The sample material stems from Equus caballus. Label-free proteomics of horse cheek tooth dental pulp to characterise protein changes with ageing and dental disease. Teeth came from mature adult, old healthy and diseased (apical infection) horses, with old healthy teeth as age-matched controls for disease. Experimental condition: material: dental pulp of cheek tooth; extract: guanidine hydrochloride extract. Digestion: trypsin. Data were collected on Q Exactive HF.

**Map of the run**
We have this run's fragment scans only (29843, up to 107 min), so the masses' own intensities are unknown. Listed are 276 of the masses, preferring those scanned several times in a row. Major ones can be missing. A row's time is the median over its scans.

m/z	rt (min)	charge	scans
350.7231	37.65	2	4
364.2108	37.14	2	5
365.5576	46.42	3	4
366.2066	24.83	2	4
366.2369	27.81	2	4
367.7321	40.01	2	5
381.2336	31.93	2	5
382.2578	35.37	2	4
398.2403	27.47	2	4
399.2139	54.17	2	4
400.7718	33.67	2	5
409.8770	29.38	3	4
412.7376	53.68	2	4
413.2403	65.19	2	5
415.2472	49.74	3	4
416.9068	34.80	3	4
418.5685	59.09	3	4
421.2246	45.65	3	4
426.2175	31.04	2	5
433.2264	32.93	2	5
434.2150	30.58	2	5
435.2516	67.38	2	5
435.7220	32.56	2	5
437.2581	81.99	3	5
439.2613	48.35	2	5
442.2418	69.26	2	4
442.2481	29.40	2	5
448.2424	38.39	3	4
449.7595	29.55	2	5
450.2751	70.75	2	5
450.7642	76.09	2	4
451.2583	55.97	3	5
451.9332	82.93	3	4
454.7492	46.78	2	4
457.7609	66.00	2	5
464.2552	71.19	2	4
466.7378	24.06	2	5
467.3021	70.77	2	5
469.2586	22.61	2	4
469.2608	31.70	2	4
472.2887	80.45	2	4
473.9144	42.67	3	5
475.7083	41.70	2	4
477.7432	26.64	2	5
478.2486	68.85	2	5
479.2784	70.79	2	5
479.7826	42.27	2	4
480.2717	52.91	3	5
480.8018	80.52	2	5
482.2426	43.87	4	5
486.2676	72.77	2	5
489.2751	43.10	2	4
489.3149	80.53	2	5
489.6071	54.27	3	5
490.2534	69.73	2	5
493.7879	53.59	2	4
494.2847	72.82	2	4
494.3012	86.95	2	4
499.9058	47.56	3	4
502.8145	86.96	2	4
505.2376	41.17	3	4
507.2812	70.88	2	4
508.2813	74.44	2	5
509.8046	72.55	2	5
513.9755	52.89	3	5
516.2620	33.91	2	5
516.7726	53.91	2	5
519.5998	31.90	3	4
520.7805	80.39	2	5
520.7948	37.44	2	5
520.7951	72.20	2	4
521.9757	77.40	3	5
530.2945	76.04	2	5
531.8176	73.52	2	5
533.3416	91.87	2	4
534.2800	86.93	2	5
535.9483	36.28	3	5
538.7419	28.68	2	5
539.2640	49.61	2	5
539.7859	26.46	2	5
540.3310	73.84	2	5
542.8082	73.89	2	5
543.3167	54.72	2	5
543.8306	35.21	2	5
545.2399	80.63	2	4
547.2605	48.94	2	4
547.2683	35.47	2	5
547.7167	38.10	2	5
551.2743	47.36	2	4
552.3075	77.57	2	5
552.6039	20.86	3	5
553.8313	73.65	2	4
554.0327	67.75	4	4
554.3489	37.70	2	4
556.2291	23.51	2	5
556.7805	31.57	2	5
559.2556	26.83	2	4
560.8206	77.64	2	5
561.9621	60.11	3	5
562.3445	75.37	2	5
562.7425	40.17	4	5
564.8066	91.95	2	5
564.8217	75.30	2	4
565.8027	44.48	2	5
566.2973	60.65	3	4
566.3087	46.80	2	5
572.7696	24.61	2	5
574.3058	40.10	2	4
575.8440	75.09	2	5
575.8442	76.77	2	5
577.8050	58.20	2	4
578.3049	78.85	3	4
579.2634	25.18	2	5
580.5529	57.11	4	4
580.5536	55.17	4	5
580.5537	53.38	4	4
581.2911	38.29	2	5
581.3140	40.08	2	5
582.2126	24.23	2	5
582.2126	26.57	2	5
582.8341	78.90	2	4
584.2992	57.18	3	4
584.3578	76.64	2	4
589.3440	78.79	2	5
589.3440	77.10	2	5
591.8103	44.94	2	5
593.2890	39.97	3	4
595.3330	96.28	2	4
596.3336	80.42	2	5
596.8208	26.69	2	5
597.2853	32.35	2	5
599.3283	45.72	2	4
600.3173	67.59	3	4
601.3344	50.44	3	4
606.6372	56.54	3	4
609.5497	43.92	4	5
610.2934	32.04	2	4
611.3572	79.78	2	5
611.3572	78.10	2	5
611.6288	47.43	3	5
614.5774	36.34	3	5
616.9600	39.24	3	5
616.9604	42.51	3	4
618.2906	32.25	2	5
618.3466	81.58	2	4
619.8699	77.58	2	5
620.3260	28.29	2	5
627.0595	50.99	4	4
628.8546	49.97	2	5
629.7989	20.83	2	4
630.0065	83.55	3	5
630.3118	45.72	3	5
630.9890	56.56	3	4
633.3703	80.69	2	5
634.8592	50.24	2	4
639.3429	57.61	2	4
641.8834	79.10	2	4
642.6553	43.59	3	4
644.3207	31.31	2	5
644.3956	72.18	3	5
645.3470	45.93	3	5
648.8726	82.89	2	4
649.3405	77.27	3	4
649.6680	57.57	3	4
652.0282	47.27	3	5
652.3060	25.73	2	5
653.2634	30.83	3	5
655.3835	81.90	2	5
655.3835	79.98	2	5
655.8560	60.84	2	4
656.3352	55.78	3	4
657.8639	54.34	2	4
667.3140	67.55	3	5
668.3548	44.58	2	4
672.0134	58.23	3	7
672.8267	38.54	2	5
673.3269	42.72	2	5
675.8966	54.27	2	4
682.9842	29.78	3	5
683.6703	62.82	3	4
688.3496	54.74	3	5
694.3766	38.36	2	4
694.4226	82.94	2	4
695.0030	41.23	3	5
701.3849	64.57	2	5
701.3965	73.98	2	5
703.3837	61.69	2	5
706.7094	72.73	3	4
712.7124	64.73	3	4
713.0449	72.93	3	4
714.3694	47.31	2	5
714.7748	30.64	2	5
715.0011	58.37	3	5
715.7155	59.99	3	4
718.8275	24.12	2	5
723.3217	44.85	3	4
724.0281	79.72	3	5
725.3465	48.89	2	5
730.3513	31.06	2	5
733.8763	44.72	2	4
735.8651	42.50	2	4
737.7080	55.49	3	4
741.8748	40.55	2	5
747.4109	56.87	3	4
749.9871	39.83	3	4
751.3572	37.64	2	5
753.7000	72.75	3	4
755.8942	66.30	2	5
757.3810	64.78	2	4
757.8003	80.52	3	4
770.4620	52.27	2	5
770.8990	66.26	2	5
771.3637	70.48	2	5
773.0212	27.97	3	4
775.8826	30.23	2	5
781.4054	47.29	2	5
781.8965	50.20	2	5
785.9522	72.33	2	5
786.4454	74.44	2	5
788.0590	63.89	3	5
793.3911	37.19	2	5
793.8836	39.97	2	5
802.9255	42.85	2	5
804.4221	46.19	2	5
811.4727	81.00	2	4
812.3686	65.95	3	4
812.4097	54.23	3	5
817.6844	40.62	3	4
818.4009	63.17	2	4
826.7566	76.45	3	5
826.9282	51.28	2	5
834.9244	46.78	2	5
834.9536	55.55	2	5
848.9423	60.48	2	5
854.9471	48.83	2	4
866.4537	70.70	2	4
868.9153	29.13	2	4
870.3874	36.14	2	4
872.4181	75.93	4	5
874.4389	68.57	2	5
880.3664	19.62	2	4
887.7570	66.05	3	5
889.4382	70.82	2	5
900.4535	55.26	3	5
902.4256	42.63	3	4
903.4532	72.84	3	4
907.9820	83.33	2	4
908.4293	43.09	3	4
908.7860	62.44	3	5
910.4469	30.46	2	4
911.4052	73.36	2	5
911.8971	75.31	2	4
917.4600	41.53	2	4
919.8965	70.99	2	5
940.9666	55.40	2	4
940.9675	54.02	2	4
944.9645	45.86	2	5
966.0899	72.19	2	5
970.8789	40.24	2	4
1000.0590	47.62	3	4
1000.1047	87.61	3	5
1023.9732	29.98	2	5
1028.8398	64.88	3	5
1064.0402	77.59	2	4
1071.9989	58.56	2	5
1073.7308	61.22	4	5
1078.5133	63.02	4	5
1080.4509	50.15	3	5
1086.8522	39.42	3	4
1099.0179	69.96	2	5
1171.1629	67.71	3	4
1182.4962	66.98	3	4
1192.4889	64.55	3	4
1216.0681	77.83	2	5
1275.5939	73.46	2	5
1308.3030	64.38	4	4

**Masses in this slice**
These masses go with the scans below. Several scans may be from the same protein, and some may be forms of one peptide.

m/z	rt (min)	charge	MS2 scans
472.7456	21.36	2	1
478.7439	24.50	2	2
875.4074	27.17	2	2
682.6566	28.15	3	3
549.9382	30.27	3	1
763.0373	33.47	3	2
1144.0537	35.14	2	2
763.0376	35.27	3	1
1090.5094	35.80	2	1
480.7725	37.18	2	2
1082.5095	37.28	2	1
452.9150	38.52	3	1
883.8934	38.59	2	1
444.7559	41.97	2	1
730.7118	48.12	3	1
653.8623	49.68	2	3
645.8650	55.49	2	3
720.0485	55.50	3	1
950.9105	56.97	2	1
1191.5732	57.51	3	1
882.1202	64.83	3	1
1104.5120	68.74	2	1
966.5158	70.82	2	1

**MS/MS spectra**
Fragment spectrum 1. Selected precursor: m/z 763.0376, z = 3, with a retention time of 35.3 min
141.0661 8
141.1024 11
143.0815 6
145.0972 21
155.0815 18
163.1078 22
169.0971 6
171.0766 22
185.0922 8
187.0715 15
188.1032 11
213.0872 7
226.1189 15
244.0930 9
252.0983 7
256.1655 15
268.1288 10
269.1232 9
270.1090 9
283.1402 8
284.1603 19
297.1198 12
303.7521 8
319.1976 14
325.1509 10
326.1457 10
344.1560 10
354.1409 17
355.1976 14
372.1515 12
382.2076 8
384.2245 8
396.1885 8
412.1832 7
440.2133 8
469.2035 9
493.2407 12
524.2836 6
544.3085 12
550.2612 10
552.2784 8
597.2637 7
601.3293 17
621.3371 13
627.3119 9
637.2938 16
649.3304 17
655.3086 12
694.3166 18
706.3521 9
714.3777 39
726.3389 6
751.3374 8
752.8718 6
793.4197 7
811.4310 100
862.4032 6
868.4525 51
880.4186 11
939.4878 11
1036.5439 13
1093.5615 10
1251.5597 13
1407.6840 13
Peptide matches: not identified

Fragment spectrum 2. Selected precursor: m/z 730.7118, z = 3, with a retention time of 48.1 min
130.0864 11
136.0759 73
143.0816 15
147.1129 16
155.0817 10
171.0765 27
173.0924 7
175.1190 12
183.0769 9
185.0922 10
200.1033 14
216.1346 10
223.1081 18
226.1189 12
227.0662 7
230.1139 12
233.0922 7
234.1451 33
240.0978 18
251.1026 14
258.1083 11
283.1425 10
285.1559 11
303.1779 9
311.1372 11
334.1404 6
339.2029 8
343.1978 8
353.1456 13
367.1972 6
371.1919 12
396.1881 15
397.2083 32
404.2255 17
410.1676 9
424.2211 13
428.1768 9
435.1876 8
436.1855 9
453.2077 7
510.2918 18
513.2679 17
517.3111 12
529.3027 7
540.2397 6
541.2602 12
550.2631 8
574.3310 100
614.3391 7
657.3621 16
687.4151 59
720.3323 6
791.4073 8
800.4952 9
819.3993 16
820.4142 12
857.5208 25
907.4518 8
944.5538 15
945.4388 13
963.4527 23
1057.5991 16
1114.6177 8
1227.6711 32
Peptide matches:
* GSP[+15.9949]GPQGPP[+15.9949]GVP[+15.9949]GP[+15.9949]SGLIGITGAR (confidence 60%)
* GSP[+15.9949]GP[+15.9949]QGPPGVP[+15.9949]GP[+15.9949]SGLIGITGAR (confidence 5%)
* other (confidence 35%)
Positional isomers that this scan does not fully resolve.
Source protein: Collagen type III alpha 1 chain (COL3A1, A0A9L0T3T3), if the peptide is right
Interpreted peaks for the leading candidate: 175.1190 y1+ +R | 303.1779 y3+ +GA | 404.2255 y4+ +T | 517.3111 y5+ +I | 574.3310 y6+ +G | 687.4151 y7+ +I | 800.4952 y8+ +L | 857.5208 y9+ +G | 944.5538 y10+ +S | 1057.5991 y11+ +P[+15.9949] | 529.3027 y11++ | 1114.6177 y12+ +G | 1227.6711 y13+ +P[+15.9949] | 614.3391 y13++ | 258.1083 b3+ +GSP[+15.9949] | 540.2397 b6+ +GPQ | 963.4527 b11+ | 240.0978 b3-H2O+ | 945.4388 b11-H2O+ | 230.1139 a3+ | 143.0816 P[+15.9949]G-CO internal | 155.0817 GP internal | 171.0765 P[+15.9949]G internal | 226.1189 PQ internal | 283.1425 GPQ internal | 343.1978 ITGA internal | 367.1972 PP[+15.9949]GV internal | 371.1919 P[+15.9949]SGL internal | 396.1881 P[+15.9949]GPQ internal | 428.1768 P[+15.9949]GP[+15.9949]SG internal | 453.2077 P[+15.9949]GPQG internal | 541.2602 P[+15.9949]GP[+15.9949]SGL internal | 550.2631 P[+15.9949]GPQGP internal

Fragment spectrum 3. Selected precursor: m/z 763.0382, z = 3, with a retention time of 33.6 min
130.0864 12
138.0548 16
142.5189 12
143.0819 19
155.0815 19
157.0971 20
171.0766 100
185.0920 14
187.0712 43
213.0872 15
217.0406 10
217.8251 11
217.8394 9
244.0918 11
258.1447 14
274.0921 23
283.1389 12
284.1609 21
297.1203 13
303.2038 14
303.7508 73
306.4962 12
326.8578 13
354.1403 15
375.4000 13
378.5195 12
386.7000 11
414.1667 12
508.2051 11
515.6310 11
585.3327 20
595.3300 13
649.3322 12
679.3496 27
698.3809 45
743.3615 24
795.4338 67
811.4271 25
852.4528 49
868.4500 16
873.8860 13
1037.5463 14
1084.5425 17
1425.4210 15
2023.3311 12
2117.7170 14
Peptide matches:
* GEGGAP[+15.9949]GIAGPP[+15.9949]GGSGP[+15.9949]AGPP[+15.9949]GPQGVK (confidence 15%)
* GEGGAP[+15.9949]GIAGP[+15.9949]P[+15.9949]GGSGPAGPP[+15.9949]GPQGVK (confidence 15%)
* other (confidence 70%)
Positional isomers that this scan does not fully resolve.
Source protein: Collagen type III alpha 1 chain (COL3A1, A0A9L0T3T3), if the peptide is right
Interpreted peaks for the leading candidate: 303.2038 y3+ +GVK | 585.3327 y6+ +GPQ | 698.3809 y7+ +P[+15.9949] | 795.4338 y8+ +P | 852.4528 y9+ +G | 187.0712 b2+ +GE | 244.0918 b3+ +G | 130.0864 y1-NH3+ | 354.1403 b5-H2O+ | 283.1389 GPQ internal | 284.1609 P[+15.9949]GI internal

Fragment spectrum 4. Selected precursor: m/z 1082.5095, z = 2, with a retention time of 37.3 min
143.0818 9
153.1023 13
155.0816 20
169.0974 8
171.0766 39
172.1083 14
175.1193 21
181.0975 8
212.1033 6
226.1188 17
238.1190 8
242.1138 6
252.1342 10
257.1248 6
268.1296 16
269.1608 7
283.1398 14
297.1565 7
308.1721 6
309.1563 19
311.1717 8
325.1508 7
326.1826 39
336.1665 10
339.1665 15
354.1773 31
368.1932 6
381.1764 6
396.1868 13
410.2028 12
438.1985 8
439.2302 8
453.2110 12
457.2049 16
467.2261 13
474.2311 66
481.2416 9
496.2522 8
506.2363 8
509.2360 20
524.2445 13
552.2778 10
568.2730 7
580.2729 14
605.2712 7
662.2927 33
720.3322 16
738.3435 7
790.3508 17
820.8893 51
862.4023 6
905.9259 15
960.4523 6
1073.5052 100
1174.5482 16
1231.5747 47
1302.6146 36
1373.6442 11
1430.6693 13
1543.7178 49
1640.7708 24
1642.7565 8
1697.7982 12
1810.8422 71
Peptide matches:
* GPAGAP[+15.9949]GPP[+15.9949]GAAGTP[+15.9949]GLQGMP[+15.9949]GER (confidence 75%)
* other (confidence 25%)
Source protein: Collagen type III alpha 1 chain (COL3A1, A0A9L0T3T3), if the peptide is right
Interpreted peaks: 175.1193 y1+ +R | 474.2311 y4+ +P[+15.9949]GE | 605.2712 y5+ +M | 662.2927 y6+ +G | 790.3508 y7+ +Q | 960.4523 y9+ +GL | 1073.5052 y10+ +P[+15.9949] | 1174.5482 y11+ +T | 1231.5747 y12+ +G | 1302.6146 y13+ +A | 1373.6442 y14+ +A | 1430.6693 y15+ +G | 1543.7178 y16+ +P[+15.9949] | 1640.7708 y17+ +P | 820.8893 y17++ | 1697.7982 y18+ +G | 1810.8422 y19+ +P[+15.9949] | 905.9259 y19++ | 155.0816 b2+ +GP | 226.1188 b3+ +A | 283.1398 b4+ +G | 354.1773 b5+ +A | 467.2261 b6+ +P[+15.9949] | 524.2445 b7+ +G | 862.4023 b11+ | 457.2049 y4-NH3+ | 336.1665 b5-H2O+ | 506.2363 b7-H2O+ | 326.1826 a5+ | 439.2302 a6+ | 496.2522 a7+ | 143.0818 AA internal | 169.0974 PA internal | 171.0766 P[+15.9949]G internal | 242.1138 GAP[+15.9949] internal | 257.1248 GAAG internal | 268.1296 P[+15.9949]GP internal | 297.1565 PAGA internal | 325.1508 GPP[+15.9949]G internal | 339.1665 AP[+15.9949]GP internal | 381.1764 P[+15.9949]GPP[+15.9949] internal | 410.2028 PAGAP[+15.9949] internal | 438.1985 P[+15.9949]GPP[+15.9949]G internal | 509.2360 P[+15.9949]GPP[+15.9949]GA internal

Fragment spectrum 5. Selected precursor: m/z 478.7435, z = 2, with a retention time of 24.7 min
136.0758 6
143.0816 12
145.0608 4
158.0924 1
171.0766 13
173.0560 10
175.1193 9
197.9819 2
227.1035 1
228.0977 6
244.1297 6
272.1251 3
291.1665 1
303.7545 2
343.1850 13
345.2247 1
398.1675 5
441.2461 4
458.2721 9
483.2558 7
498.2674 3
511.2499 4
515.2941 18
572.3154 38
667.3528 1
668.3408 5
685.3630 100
Peptide matches:
* DGVP[+15.9949]GGP[+15.9949]GIR (confidence 90%)
Source protein: Collagen type III alpha 1 chain (COL3A1, A0A9L0T3T3)
Interpreted peaks: 175.1193 y1+ +R | 345.2247 y3+ +GI | 458.2721 y4+ +P[+15.9949] | 515.2941 y5+ +G | 572.3154 y6+ +G | 685.3630 y7+ +P[+15.9949] | 343.1850 y7++ | 173.0560 b2+ +DG | 272.1251 b3+ +V | 158.0924 y1-NH3+ | 441.2461 y4-NH3+ | 498.2674 y5-NH3+ | 668.3408 y7-NH3+ | 145.0608 a2+ | 244.1297 a3+ | 143.0816 P[+15.9949]G-CO internal | 171.0766 P[+15.9949]G internal | 228.0977 P[+15.9949]GG internal | 398.1675 P[+15.9949]GGP[+15.9949]G internal | 511.2499 P[+15.9949]GGP[+15.9949]GI internal

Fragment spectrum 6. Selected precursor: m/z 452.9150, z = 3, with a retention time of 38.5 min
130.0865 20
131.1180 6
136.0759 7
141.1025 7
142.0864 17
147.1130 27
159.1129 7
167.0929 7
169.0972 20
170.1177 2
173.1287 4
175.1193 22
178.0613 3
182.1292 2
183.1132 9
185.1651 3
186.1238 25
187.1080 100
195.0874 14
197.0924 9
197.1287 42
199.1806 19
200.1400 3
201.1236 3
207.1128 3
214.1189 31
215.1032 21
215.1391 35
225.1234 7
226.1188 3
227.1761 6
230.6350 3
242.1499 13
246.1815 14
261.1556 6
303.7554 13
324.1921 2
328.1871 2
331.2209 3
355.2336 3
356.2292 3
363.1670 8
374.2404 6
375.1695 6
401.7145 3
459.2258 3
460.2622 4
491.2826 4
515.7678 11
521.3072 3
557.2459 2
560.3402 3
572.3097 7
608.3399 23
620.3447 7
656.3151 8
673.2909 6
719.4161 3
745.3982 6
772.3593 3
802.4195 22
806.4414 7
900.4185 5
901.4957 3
Peptide matches:
* EIVNVGHSFQVK (confidence 99%)
Source protein: Carbonic anhydrase 1 (CA1, P00917)
Interpreted peaks: 147.1130 y1+ +K | 246.1815 y2+ +V | 374.2404 y3+ +Q | 521.3072 y4+ +F | 261.1556 y4++ | 608.3399 y5+ +S | 745.3982 y6+ +H | 802.4195 y7+ +G | 401.7145 y7++ | 901.4957 y8+ +V | 130.0865 y1-NH3+ | 356.2292 y3-H2O+ | 225.1234 b2-H2O+ | 324.1921 b3-H2O+ | 215.1391 a2+ | 363.1670 SFQ internal

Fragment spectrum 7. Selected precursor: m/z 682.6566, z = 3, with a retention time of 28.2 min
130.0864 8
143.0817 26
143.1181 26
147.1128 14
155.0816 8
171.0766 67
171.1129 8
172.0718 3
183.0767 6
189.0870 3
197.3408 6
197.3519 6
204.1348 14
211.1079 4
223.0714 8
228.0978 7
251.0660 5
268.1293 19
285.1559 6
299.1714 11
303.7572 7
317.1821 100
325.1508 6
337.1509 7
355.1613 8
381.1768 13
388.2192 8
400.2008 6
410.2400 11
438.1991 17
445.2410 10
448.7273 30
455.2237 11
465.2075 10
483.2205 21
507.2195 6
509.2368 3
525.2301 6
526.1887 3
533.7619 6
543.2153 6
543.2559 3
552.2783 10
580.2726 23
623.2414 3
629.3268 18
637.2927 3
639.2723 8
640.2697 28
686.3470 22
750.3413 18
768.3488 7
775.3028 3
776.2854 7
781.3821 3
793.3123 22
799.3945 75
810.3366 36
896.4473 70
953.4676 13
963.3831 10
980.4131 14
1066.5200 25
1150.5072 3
Peptide matches:
* GLP[+15.9949]GPP[+15.9949]GSNGNP[+15.9949]GPP[+15.9949]GPSGAP[+15.9949]GK (confidence 65%)
* other (confidence 35%)
Source protein: Collagen type III alpha 1 chain (COL3A1, A0A9L0T3T3), if the peptide is right
Interpreted peaks: 147.1128 y1+ +K | 204.1348 y2+ +G | 317.1821 y3+ +P[+15.9949] | 388.2192 y4+ +A | 445.2410 y5+ +G | 629.3268 y7+ +PS | 686.3470 y8+ +G | 799.3945 y9+ +P[+15.9949] | 400.2008 y9++ | 896.4473 y10+ +P | 448.7273 y10++ | 953.4676 y11+ +G | 1066.5200 y12+ +P[+15.9949] | 533.7619 y12++ | 171.1129 b2+ +GL | 1150.5072 b13+ | 130.0864 y1-NH3+ | 299.1714 y3-H2O+ | 781.3821 y9-H2O+ | 143.1181 a2+ | 143.0817 P[+15.9949]G-CO internal | 155.0816 GP internal | 171.0766 P[+15.9949]G internal | 172.0718 NG internal | 211.1079 PP[+15.9949] internal | 228.0978 NP[+15.9949] internal | 268.1293 P[+15.9949]GP internal | 325.1508 GPP[+15.9949]G internal | 355.1613 PP[+15.9949]GS internal | 381.1768 P[+15.9949]GPP[+15.9949] internal | 438.1991 P[+15.9949]GPP[+15.9949]G internal | 483.2205 P[+15.9949]GPSGA internal | 509.2368 PP[+15.9949]GPSG internal | 525.2301 P[+15.9949]GPP[+15.9949]GS internal | 543.2153 P[+15.9949]GSNGN internal

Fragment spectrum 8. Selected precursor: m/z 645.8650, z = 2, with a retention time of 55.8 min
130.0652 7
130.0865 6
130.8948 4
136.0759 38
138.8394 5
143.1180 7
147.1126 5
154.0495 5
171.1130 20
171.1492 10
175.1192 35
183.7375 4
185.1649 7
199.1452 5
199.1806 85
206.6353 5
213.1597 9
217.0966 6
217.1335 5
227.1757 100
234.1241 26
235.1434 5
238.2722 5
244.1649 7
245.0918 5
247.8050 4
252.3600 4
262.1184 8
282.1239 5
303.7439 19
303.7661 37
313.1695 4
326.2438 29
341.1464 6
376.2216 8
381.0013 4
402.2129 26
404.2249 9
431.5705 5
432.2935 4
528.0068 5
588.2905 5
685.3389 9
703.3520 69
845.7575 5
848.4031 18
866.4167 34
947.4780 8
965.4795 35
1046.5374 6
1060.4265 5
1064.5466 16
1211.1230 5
Peptide matches:
* LIVHQRMHTR (confidence 85%)
* other (confidence 15%)
Source protein: Zinc finger protein 268 (ZNF268, F6SCM2)
Interpreted peaks: 175.1192 y1+ +R | 965.4795 y7+ | 1064.5466 y8+ +V | 227.1757 b2+ +LI | 326.2438 b3+ +V | 947.4780 y7-H2O+ | 1046.5374 y8-H2O+ | 199.1806 a2+

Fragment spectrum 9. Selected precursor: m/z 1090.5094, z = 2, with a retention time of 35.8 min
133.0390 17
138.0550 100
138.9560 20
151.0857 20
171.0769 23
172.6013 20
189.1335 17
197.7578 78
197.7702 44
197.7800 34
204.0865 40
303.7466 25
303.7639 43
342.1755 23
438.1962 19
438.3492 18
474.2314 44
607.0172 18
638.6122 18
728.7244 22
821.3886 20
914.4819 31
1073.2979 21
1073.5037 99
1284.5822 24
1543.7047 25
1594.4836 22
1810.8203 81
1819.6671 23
Peptide matches:
* GP[+15.9949]AGAP[+15.9949]GPP[+15.9949]GAAGTP[+15.9949]GLQGMP[+15.9949]GER (confidence 30%)
* other (confidence 70%)
Source protein: Collagen type III alpha 1 chain (COL3A1, A0A9L0T3T3), if the peptide is right
Interpreted peaks: 474.2314 y4+ | 1073.5037 y10+ | 1543.7047 y16+ | 1810.8203 y19+ +P[+15.9949]GP | 171.0769 b2+ +GP[+15.9949] | 1284.5822 y13-H2O+ | 438.1962 P[+15.9949]GPP[+15.9949]G internal

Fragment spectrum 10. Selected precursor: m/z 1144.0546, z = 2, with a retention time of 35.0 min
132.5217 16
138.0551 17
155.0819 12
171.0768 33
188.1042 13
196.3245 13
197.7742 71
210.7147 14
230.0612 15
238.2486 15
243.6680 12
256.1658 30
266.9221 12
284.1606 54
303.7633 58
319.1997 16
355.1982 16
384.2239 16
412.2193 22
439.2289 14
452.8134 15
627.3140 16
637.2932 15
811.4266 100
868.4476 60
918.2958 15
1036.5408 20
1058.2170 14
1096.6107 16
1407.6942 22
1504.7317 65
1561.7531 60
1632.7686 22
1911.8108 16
Peptide matches:
* GEGGAP[+15.9949]GIAGPP[+15.9949]GGSGPAGP[+15.9949]P[+15.9949]GPQGVK (confidence 15%)
* GEGGAP[+15.9949]GIAGPP[+15.9949]GGSGPAGPP[+15.9949]GP[+15.9949]QGVK (confidence 15%)
* other (confidence 70%)
Positional isomers that this scan does not fully resolve.
Source protein: Collagen type III alpha 1 chain (COL3A1, A0A9L0T3T3), if the peptide is right
Interpreted peaks for the leading candidate: 811.4266 y8+ | 868.4476 y9+ +G | 1036.5408 y11+ +PA | 1504.7317 y17+ | 1561.7531 y18+ +G | 637.2932 b8-H2O+ | 284.1606 P[+15.9949]GI internal | 355.1982 AP[+15.9949]GI internal | 412.2193 P[+15.9949]GIAG internal

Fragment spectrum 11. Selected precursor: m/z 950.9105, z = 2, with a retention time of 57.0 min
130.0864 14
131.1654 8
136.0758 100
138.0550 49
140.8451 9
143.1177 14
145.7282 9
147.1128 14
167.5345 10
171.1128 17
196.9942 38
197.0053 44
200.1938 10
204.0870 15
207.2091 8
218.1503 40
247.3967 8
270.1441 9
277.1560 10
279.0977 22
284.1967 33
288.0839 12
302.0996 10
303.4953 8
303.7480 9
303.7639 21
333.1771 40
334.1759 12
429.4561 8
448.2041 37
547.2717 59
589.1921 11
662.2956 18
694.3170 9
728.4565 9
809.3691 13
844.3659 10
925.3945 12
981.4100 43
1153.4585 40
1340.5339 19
Peptide matches:
* LGIYDADGDGDFDVDDAK (confidence 99%)
Source protein: Aspartyl/asparaginyl beta-hydroxylase (ASPH, A0A3Q2LSJ6)
Interpreted peaks: 147.1128 y1+ +K | 218.1503 y2+ +A | 333.1771 y3+ +D | 448.2041 y4+ +D | 547.2717 y5+ +V | 662.2956 y6+ +D | 809.3691 y7+ +F | 981.4100 y9+ +GD | 1153.4585 y11+ +GD | 171.1128 b2+ +LG | 284.1967 b3+ +I | 130.0864 y1-NH3+ | 143.1177 a2+ | 277.1560 IY internal | 279.0977 YD internal | 288.0839 DGD internal | 302.0996 DAD internal | 334.1759 GIY internal | 136.0758 imm Y

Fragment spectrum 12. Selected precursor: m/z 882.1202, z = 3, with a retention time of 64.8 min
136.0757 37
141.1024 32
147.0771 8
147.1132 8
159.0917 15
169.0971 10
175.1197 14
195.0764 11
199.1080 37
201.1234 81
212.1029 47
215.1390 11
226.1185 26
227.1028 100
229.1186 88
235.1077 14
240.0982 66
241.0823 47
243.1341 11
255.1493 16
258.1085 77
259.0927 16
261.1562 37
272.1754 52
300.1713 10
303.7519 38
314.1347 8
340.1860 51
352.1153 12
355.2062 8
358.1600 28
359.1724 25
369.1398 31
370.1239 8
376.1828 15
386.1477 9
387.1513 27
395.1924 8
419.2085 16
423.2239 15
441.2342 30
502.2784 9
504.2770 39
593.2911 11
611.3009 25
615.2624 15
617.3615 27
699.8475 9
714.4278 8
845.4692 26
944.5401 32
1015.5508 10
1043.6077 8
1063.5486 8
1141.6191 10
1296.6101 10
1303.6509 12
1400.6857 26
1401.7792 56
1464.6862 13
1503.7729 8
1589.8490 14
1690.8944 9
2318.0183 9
Peptide matches:
* VEEQEPELTSTPNFVVEVIKN[+0.9840]GGK (confidence 99%)
Source protein: Complement component 1 Q subcomponent-binding protein, mitochondrial (C1QBP, F7AJM6)
Interpreted peaks: 147.1132 y1+ +K | 261.1562 y3+ +GG | 376.1828 y4+ +N[+0.9840] | 504.2770 y5+ +K | 617.3615 y6+ +I | 845.4692 y8+ +EV | 944.5401 y9+ +V | 1043.6077 y10+ +V | 1401.7792 y13+ +PNF | 1589.8490 y15+ +ST | 1690.8944 y16+ +T | 1015.5508 y19++ +PEL | 229.1186 b2+ +VE | 358.1600 b3+ +E | 615.2624 b5+ +QE | 201.1234 a2+ | 340.1860 PEL internal | 359.1724 PNF internal | 369.1398 EEQ-H2O internal | 387.1513 EEQ internal | 441.2342 PELT internal

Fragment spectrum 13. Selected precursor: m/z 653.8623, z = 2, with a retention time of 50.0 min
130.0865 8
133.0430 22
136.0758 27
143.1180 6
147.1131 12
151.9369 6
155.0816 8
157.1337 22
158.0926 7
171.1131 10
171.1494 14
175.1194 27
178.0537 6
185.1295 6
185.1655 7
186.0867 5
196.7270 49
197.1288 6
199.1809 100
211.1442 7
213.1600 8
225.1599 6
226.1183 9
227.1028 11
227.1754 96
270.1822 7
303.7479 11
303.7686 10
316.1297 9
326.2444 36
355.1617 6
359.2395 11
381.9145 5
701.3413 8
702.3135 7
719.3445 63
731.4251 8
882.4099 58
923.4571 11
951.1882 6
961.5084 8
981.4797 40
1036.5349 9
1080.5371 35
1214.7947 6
Relative to scan 8, the neutral mass is about 15.99 Da heavier. Recurring here: that scan's b2+, b3+ and y1+. Shifted by that mass: that scan's y7+ to 981.4797, y8+ to 1080.5371.
Peptide matches:
* LIVHQRM[+15.9949]HTR (confidence 90%)
Source protein: Zinc finger protein 268 (ZNF268, F6SCM2)
Interpreted peaks: 175.1194 y1+ +R | 981.4797 y7+ | 1080.5371 y8+ +V | 227.1754 b2+ +LI | 326.2444 b3+ +V | 158.0926 y1-NH3+ | 199.1809 a2+ | 185.1655 IV-CO internal | 213.1600 IV internal

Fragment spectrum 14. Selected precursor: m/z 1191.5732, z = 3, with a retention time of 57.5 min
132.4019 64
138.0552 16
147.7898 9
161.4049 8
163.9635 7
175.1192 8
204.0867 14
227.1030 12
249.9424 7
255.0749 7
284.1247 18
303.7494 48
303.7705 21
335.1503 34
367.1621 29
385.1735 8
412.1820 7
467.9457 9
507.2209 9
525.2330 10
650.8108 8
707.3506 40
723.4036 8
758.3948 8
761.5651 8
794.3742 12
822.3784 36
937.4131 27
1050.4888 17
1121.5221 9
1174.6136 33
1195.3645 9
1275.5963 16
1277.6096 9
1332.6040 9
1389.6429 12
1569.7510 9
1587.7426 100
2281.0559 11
Peptide matches:
* LASPSGSTSSGLEVVAPEGTSAPTGGPGALDDSATIC[+57.0215]R (confidence 90%)
Source protein: Transcription intermediary factor 1-beta (TRIM28, A0A3Q2I129)
Interpreted peaks: 175.1192 y1+ +R | 335.1503 y2+ +C[+57.0215] | 707.3506 y6+ | 822.3784 y7+ +D | 937.4131 y8+ +D | 1050.4888 y9+ +L | 1121.5221 y10+ +A | 1275.5963 y12+ +PG | 1389.6429 y14+ +GG | 1587.7426 y16+ +PT | 794.3742 y16++ | 227.1030 PE internal | 284.1247 PEG internal | 385.1735 PEGT internal

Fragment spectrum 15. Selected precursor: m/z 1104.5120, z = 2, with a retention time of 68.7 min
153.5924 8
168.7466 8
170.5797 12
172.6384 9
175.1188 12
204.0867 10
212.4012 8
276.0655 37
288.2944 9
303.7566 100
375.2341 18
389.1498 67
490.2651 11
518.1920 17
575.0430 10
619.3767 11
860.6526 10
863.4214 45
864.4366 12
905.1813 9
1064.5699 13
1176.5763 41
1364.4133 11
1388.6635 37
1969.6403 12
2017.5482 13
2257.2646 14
Peptide matches:
* C[+57.0215]DLELTSPDAEIPEFDLSR isolated at M+1 (confidence 99%)
Source protein: Prostacyclin synthase (PTGIS, F6YMG4)
Interpreted peaks: 175.1188 y1+ +R | 375.2341 y3+ +LS | 490.2651 y4+ +D | 863.4214 y7+ +PEF | 1176.5763 y10+ +AEI | 1388.6635 y12+ +PD | 276.0655 b2+ +C[+57.0215]D | 389.1498 b3+ +L | 518.1920 b4+ +E

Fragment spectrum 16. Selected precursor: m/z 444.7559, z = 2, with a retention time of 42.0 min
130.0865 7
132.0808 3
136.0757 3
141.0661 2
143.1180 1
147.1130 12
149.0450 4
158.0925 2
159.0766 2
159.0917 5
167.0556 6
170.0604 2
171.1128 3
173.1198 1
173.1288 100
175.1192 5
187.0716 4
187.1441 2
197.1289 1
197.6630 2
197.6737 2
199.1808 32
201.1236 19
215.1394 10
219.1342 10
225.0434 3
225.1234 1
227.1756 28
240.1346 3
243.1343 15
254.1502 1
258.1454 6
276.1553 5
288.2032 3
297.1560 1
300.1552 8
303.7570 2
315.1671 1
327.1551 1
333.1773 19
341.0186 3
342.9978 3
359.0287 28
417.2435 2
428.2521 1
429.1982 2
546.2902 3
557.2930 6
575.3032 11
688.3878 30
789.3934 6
Peptide matches:
* SLLELGEK (confidence 98%)
Source protein: Spectrin alpha chain, non-erythrocytic 1 (SPTAN1, F6UPM7)
Interpreted peaks: 147.1130 y1+ +K | 276.1553 y2+ +E | 333.1773 y3+ +G | 575.3032 y5+ +EL | 688.3878 y6+ +L | 201.1236 b2+ +SL | 130.0865 y1-NH3+ | 258.1454 y2-H2O+ | 315.1671 y3-H2O+ | 428.2521 y4-H2O+ | 557.2930 y5-H2O+ | 173.1288 a2+ | 143.1180 LG-CO internal | 159.0766 GE-CO internal | 171.1128 LG internal | 187.0716 GE internal | 199.1808 LL-CO internal | 215.1394 LE-CO internal | 225.1234 LE-H2O internal | 227.1756 LL internal | 243.1343 LE internal | 300.1552 ELG internal | 429.1982 ELGE internal

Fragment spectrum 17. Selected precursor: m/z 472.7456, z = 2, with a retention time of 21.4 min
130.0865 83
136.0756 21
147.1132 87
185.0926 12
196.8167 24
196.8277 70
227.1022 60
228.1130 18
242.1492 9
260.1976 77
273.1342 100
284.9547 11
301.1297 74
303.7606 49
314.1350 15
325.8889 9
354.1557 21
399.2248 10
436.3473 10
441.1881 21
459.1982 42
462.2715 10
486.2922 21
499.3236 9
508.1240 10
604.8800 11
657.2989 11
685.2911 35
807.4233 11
Peptide matches:
* HYASPEIK (confidence 99%)
Source protein: Spectrin alpha chain, non-erythrocytic 1 (SPTAN1, F6UPM7)
Interpreted peaks: 147.1132 y1+ +K | 260.1976 y2+ +I | 486.2922 y4+ +PE | 807.4233 y7+ +YAS | 301.1297 b2+ +HY | 459.1982 b4+ +AS | 685.2911 b6+ +PE | 130.0865 y1-NH3+ | 354.1557 b3-H2O+ | 441.1881 b4-H2O+ | 273.1342 a2+ | 657.2989 a6+ | 185.0926 SP internal | 227.1022 PE internal | 314.1350 SPE internal | 136.0756 imm Y

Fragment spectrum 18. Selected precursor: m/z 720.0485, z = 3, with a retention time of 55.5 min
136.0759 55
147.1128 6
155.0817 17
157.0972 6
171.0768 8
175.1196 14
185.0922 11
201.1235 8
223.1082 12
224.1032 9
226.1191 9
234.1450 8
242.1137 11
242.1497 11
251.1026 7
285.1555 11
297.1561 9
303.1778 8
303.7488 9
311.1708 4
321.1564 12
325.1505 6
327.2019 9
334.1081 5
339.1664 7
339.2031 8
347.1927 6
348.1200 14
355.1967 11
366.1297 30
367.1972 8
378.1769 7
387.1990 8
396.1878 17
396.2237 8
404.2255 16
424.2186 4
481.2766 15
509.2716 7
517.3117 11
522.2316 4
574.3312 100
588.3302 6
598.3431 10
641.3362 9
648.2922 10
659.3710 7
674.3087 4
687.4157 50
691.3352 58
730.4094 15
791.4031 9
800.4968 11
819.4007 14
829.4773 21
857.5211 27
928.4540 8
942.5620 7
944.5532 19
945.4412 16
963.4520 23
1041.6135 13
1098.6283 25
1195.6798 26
Peptide matches:
* GSPGPQGP[+15.9949]P[+15.9949]GVPGPSGLIGITGAR (confidence 40%)
* GSP[+15.9949]GPQGPP[+15.9949]GVPGPSGLIGITGAR (confidence 20%)
* GSPGP[+15.9949]QGPP[+15.9949]GVPGPSGLIGITGAR (confidence 10%)
* other (confidence 30%)
Positional isomers that this scan does not fully resolve.
Source protein: Collagen type III alpha 1 chain (COL3A1, A0A9L0T3T3), if the peptide is right
Interpreted peaks for the leading candidate: 175.1196 y1+ +R | 303.1778 y3+ +GA | 404.2255 y4+ +T | 517.3117 y5+ +I | 574.3312 y6+ +G | 687.4157 y7+ +I | 800.4968 y8+ +L | 857.5211 y9+ +G | 944.5532 y10+ +S | 1041.6135 y11+ +P | 1098.6283 y12+ +G | 1195.6798 y13+ +P | 598.3431 y13++ | 242.1137 b3+ +GSP | 396.1878 b5+ +GP | 963.4520 b11+ | 387.1990 y4-NH3+ | 224.1032 b3-H2O+ | 378.1769 b5-H2O+ | 945.4412 b11-H2O+ | 155.0817 PG internal | 157.0972 GV internal | 171.0768 GP[+15.9949] internal | 185.0922 SP internal | 226.1191 PQ internal | 311.1708 GVPG internal | 339.1664 SPGP internal | 355.1967 PSGL internal | 367.1972 P[+15.9949]GVP internal | 424.2186 P[+15.9949]GVPG internal | 509.2716 PGPSGL internal

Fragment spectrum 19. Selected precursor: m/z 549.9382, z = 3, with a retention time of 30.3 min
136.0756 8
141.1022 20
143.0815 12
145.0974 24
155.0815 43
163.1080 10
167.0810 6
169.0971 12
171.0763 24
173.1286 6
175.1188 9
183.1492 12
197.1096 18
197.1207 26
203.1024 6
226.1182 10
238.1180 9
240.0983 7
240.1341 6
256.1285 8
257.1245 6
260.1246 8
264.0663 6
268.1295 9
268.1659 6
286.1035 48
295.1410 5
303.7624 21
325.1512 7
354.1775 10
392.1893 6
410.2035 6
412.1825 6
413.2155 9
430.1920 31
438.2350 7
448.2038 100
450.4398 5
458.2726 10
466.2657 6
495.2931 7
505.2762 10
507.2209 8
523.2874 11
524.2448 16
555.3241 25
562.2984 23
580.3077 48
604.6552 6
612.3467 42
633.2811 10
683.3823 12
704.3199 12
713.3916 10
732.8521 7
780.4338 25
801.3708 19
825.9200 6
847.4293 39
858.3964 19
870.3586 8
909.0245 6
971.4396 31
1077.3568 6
Peptide matches: no confident match

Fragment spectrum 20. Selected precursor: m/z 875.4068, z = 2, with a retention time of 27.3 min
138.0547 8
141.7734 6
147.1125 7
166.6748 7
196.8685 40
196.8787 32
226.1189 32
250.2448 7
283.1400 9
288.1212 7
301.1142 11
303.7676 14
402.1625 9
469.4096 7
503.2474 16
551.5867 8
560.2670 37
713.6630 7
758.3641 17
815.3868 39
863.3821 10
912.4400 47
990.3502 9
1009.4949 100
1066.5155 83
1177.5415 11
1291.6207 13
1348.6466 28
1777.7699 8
Peptide matches:
* NGETGPQGPPGPTGPSGDK (confidence 99%)
Source protein: Collagen type III alpha 1 chain (COL3A1, A0A9L0T3T3)
Interpreted peaks: 147.1125 y1+ +K | 503.2474 y5+ | 560.2670 y6+ +G | 758.3641 y8+ +PT | 815.3868 y9+ +G | 912.4400 y10+ +P | 1009.4949 y11+ +P | 1066.5155 y12+ +G | 1291.6207 y14+ +PQ | 1348.6466 y15+ +G | 301.1142 b3+ +NGE | 402.1625 b4+ +T | 1177.5415 y13-NH3+ | 226.1189 PQ internal | 283.1400 GPQ internal | 288.1212 GET internal

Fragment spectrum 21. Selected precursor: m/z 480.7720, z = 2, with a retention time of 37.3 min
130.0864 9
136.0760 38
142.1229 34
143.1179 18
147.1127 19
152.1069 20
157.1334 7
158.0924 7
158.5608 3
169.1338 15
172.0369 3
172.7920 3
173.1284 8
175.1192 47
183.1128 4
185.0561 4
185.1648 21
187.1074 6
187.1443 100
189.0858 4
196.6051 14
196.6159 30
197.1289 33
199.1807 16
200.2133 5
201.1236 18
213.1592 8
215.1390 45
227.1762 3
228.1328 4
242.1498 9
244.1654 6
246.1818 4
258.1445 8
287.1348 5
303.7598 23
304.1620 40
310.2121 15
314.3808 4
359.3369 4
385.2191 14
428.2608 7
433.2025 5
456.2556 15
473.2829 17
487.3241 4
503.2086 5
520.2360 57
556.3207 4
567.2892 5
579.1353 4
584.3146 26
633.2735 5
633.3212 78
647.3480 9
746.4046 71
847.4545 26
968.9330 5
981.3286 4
Peptide matches:
* LTILSEER (confidence 99%)
Source protein: Spectrin alpha chain, non-erythrocytic 1 (SPTAN1, F6UPM7)
Interpreted peaks: 175.1192 y1+ +R | 304.1620 y2+ +E | 433.2025 y3+ +E | 520.2360 y4+ +S | 633.3212 y5+ +L | 746.4046 y6+ +I | 847.4545 y7+ +T | 215.1390 b2+ +LT | 158.0924 y1-NH3+ | 287.1348 y2-NH3+ | 503.2086 y4-NH3+ | 197.1289 b2-H2O+ | 310.2121 b3-H2O+ | 187.1443 a2+ | 173.1284 LS-CO internal | 183.1128 LS-H2O internal | 199.1807 IL-CO internal | 201.1236 LS internal | 227.1762 IL internal
Probable co-eluting peptide: RVEAQLQELQVK (3+), giving 147.1127 y1+ | 246.1818 y2+ | 385.2191 b3+ | 456.2556 b4+ | 487.3241 y4+ | 584.3146 b5+

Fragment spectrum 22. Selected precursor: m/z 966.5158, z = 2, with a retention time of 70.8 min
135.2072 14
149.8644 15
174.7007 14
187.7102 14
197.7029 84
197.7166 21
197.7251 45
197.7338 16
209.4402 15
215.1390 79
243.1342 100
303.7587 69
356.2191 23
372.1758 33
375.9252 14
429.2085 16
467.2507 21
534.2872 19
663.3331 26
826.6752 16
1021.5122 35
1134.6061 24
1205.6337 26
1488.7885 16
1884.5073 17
Peptide matches:
* ELLELEALSTAVESTGAAK (confidence 90%)
Source protein: Major vault protein (MVP, F6Q698)
Interpreted peaks: 534.2872 y6+ | 663.3331 y7+ +E | 1021.5122 y11+ | 1134.6061 y12+ +L | 1205.6337 y13+ +A | 243.1342 b2+ +EL | 356.2191 b3+ +L | 467.2507 b4-H2O+ | 215.1390 a2+ | 372.1758 ELE internal

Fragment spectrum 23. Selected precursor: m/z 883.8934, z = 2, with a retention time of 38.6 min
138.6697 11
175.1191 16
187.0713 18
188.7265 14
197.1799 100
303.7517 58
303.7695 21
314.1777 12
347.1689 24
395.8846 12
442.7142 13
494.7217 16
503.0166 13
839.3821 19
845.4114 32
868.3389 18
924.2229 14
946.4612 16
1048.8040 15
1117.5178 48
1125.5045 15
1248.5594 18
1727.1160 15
Peptide matches:
* GEQGFMGNTGPTGSVGDR (confidence 90%)
Source protein: Collagen type IV alpha 2 chain (COL4A2, F6Q0M8)
Interpreted peaks: 175.1191 y1+ +R | 347.1689 y3+ +GD | 845.4114 y9+ | 946.4612 y10+ +T | 1117.5178 y12+ +GN | 1248.5594 y13+ +M | 187.0713 b2+ +GE

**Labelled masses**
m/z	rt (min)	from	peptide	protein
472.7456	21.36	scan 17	HYASPEIK	SPTAN1
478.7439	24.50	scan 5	DGVP[+15.9949]GGP[+15.9949]GIR	COL3A1
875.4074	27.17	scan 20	NGETGPQGPPGPTGPSGDK	COL3A1
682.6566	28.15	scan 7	GLP[+15.9949]GPP[+15.9949]GSNGNP[+15.9949]GPP[+15.9949]GPSGAP[+15.9949]GK (uncertain)	COL3A1, if the peptide is right
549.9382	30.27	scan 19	not assigned	-
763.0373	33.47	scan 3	GEGGAP[+15.9949]GIAGPP[+15.9949]GGSGP[+15.9949]AGPP[+15.9949]GPQGVK (only a guess)	COL3A1, if the peptide is right
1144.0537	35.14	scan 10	GEGGAP[+15.9949]GIAGPP[+15.9949]GGSGPAGP[+15.9949]P[+15.9949]GPQGVK (only a guess)	COL3A1, if the peptide is right
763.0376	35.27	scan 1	not assigned	-
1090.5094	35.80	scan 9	GP[+15.9949]AGAP[+15.9949]GPP[+15.9949]GAAGTP[+15.9949]GLQGMP[+15.9949]GER (only a guess)	COL3A1, if the peptide is right
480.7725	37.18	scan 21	LTILSEER	SPTAN1
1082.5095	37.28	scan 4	GPAGAP[+15.9949]GPP[+15.9949]GAAGTP[+15.9949]GLQGMP[+15.9949]GER (uncertain)	COL3A1, if the peptide is right
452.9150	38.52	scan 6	EIVNVGHSFQVK	CA1
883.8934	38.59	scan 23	GEQGFMGNTGPTGSVGDR	COL4A2
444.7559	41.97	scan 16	SLLELGEK	SPTAN1
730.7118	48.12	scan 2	GSP[+15.9949]GPQGPP[+15.9949]GVP[+15.9949]GP[+15.9949]SGLIGITGAR (uncertain)	COL3A1, if the peptide is right
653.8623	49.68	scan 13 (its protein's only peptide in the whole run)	LIVHQRM[+15.9949]HTR	ZNF268 (rests on one peptide)
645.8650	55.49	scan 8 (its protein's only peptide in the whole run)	LIVHQRMHTR	ZNF268 (rests on one peptide)
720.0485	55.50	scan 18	GSPGPQGP[+15.9949]P[+15.9949]GVPGPSGLIGITGAR (only a guess)	COL3A1, if the peptide is right
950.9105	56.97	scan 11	LGIYDADGDGDFDVDDAK	ASPH
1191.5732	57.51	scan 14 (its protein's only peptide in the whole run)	LASPSGSTSSGLEVVAPEGTSAPTGGPGALDDSATIC[+57.0215]R	TRIM28 (rests on one peptide)
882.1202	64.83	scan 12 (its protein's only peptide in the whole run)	VEEQEPELTSTPNFVVEVIKN[+0.9840]GGK	C1QBP (rests on one peptide)
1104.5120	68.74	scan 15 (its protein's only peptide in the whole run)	C[+57.0215]DLELTSPDAEIPEFDLSR isolated at M+1	PTGIS (rests on one peptide)
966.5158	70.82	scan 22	ELLELEALSTAVESTGAAK	MVP

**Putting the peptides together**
- Scans 5 and 20: 2 peptides of Collagen type III alpha 1 chain (COL3A1, A0A9L0T3T3). These scans cover residues 524-533 and 608-626 of its 1463 residues. Scans 2, 3, 4, 7, 9, 10 and 18 may belong here too.
- Scans 16, 17 and 21: 3 peptides of Spectrin alpha chain, non-erythrocytic 1 (SPTAN1, F6UPM7). These scans cover residues 454-461, 1067-1074 and 1402-1409 of its 2463 residues.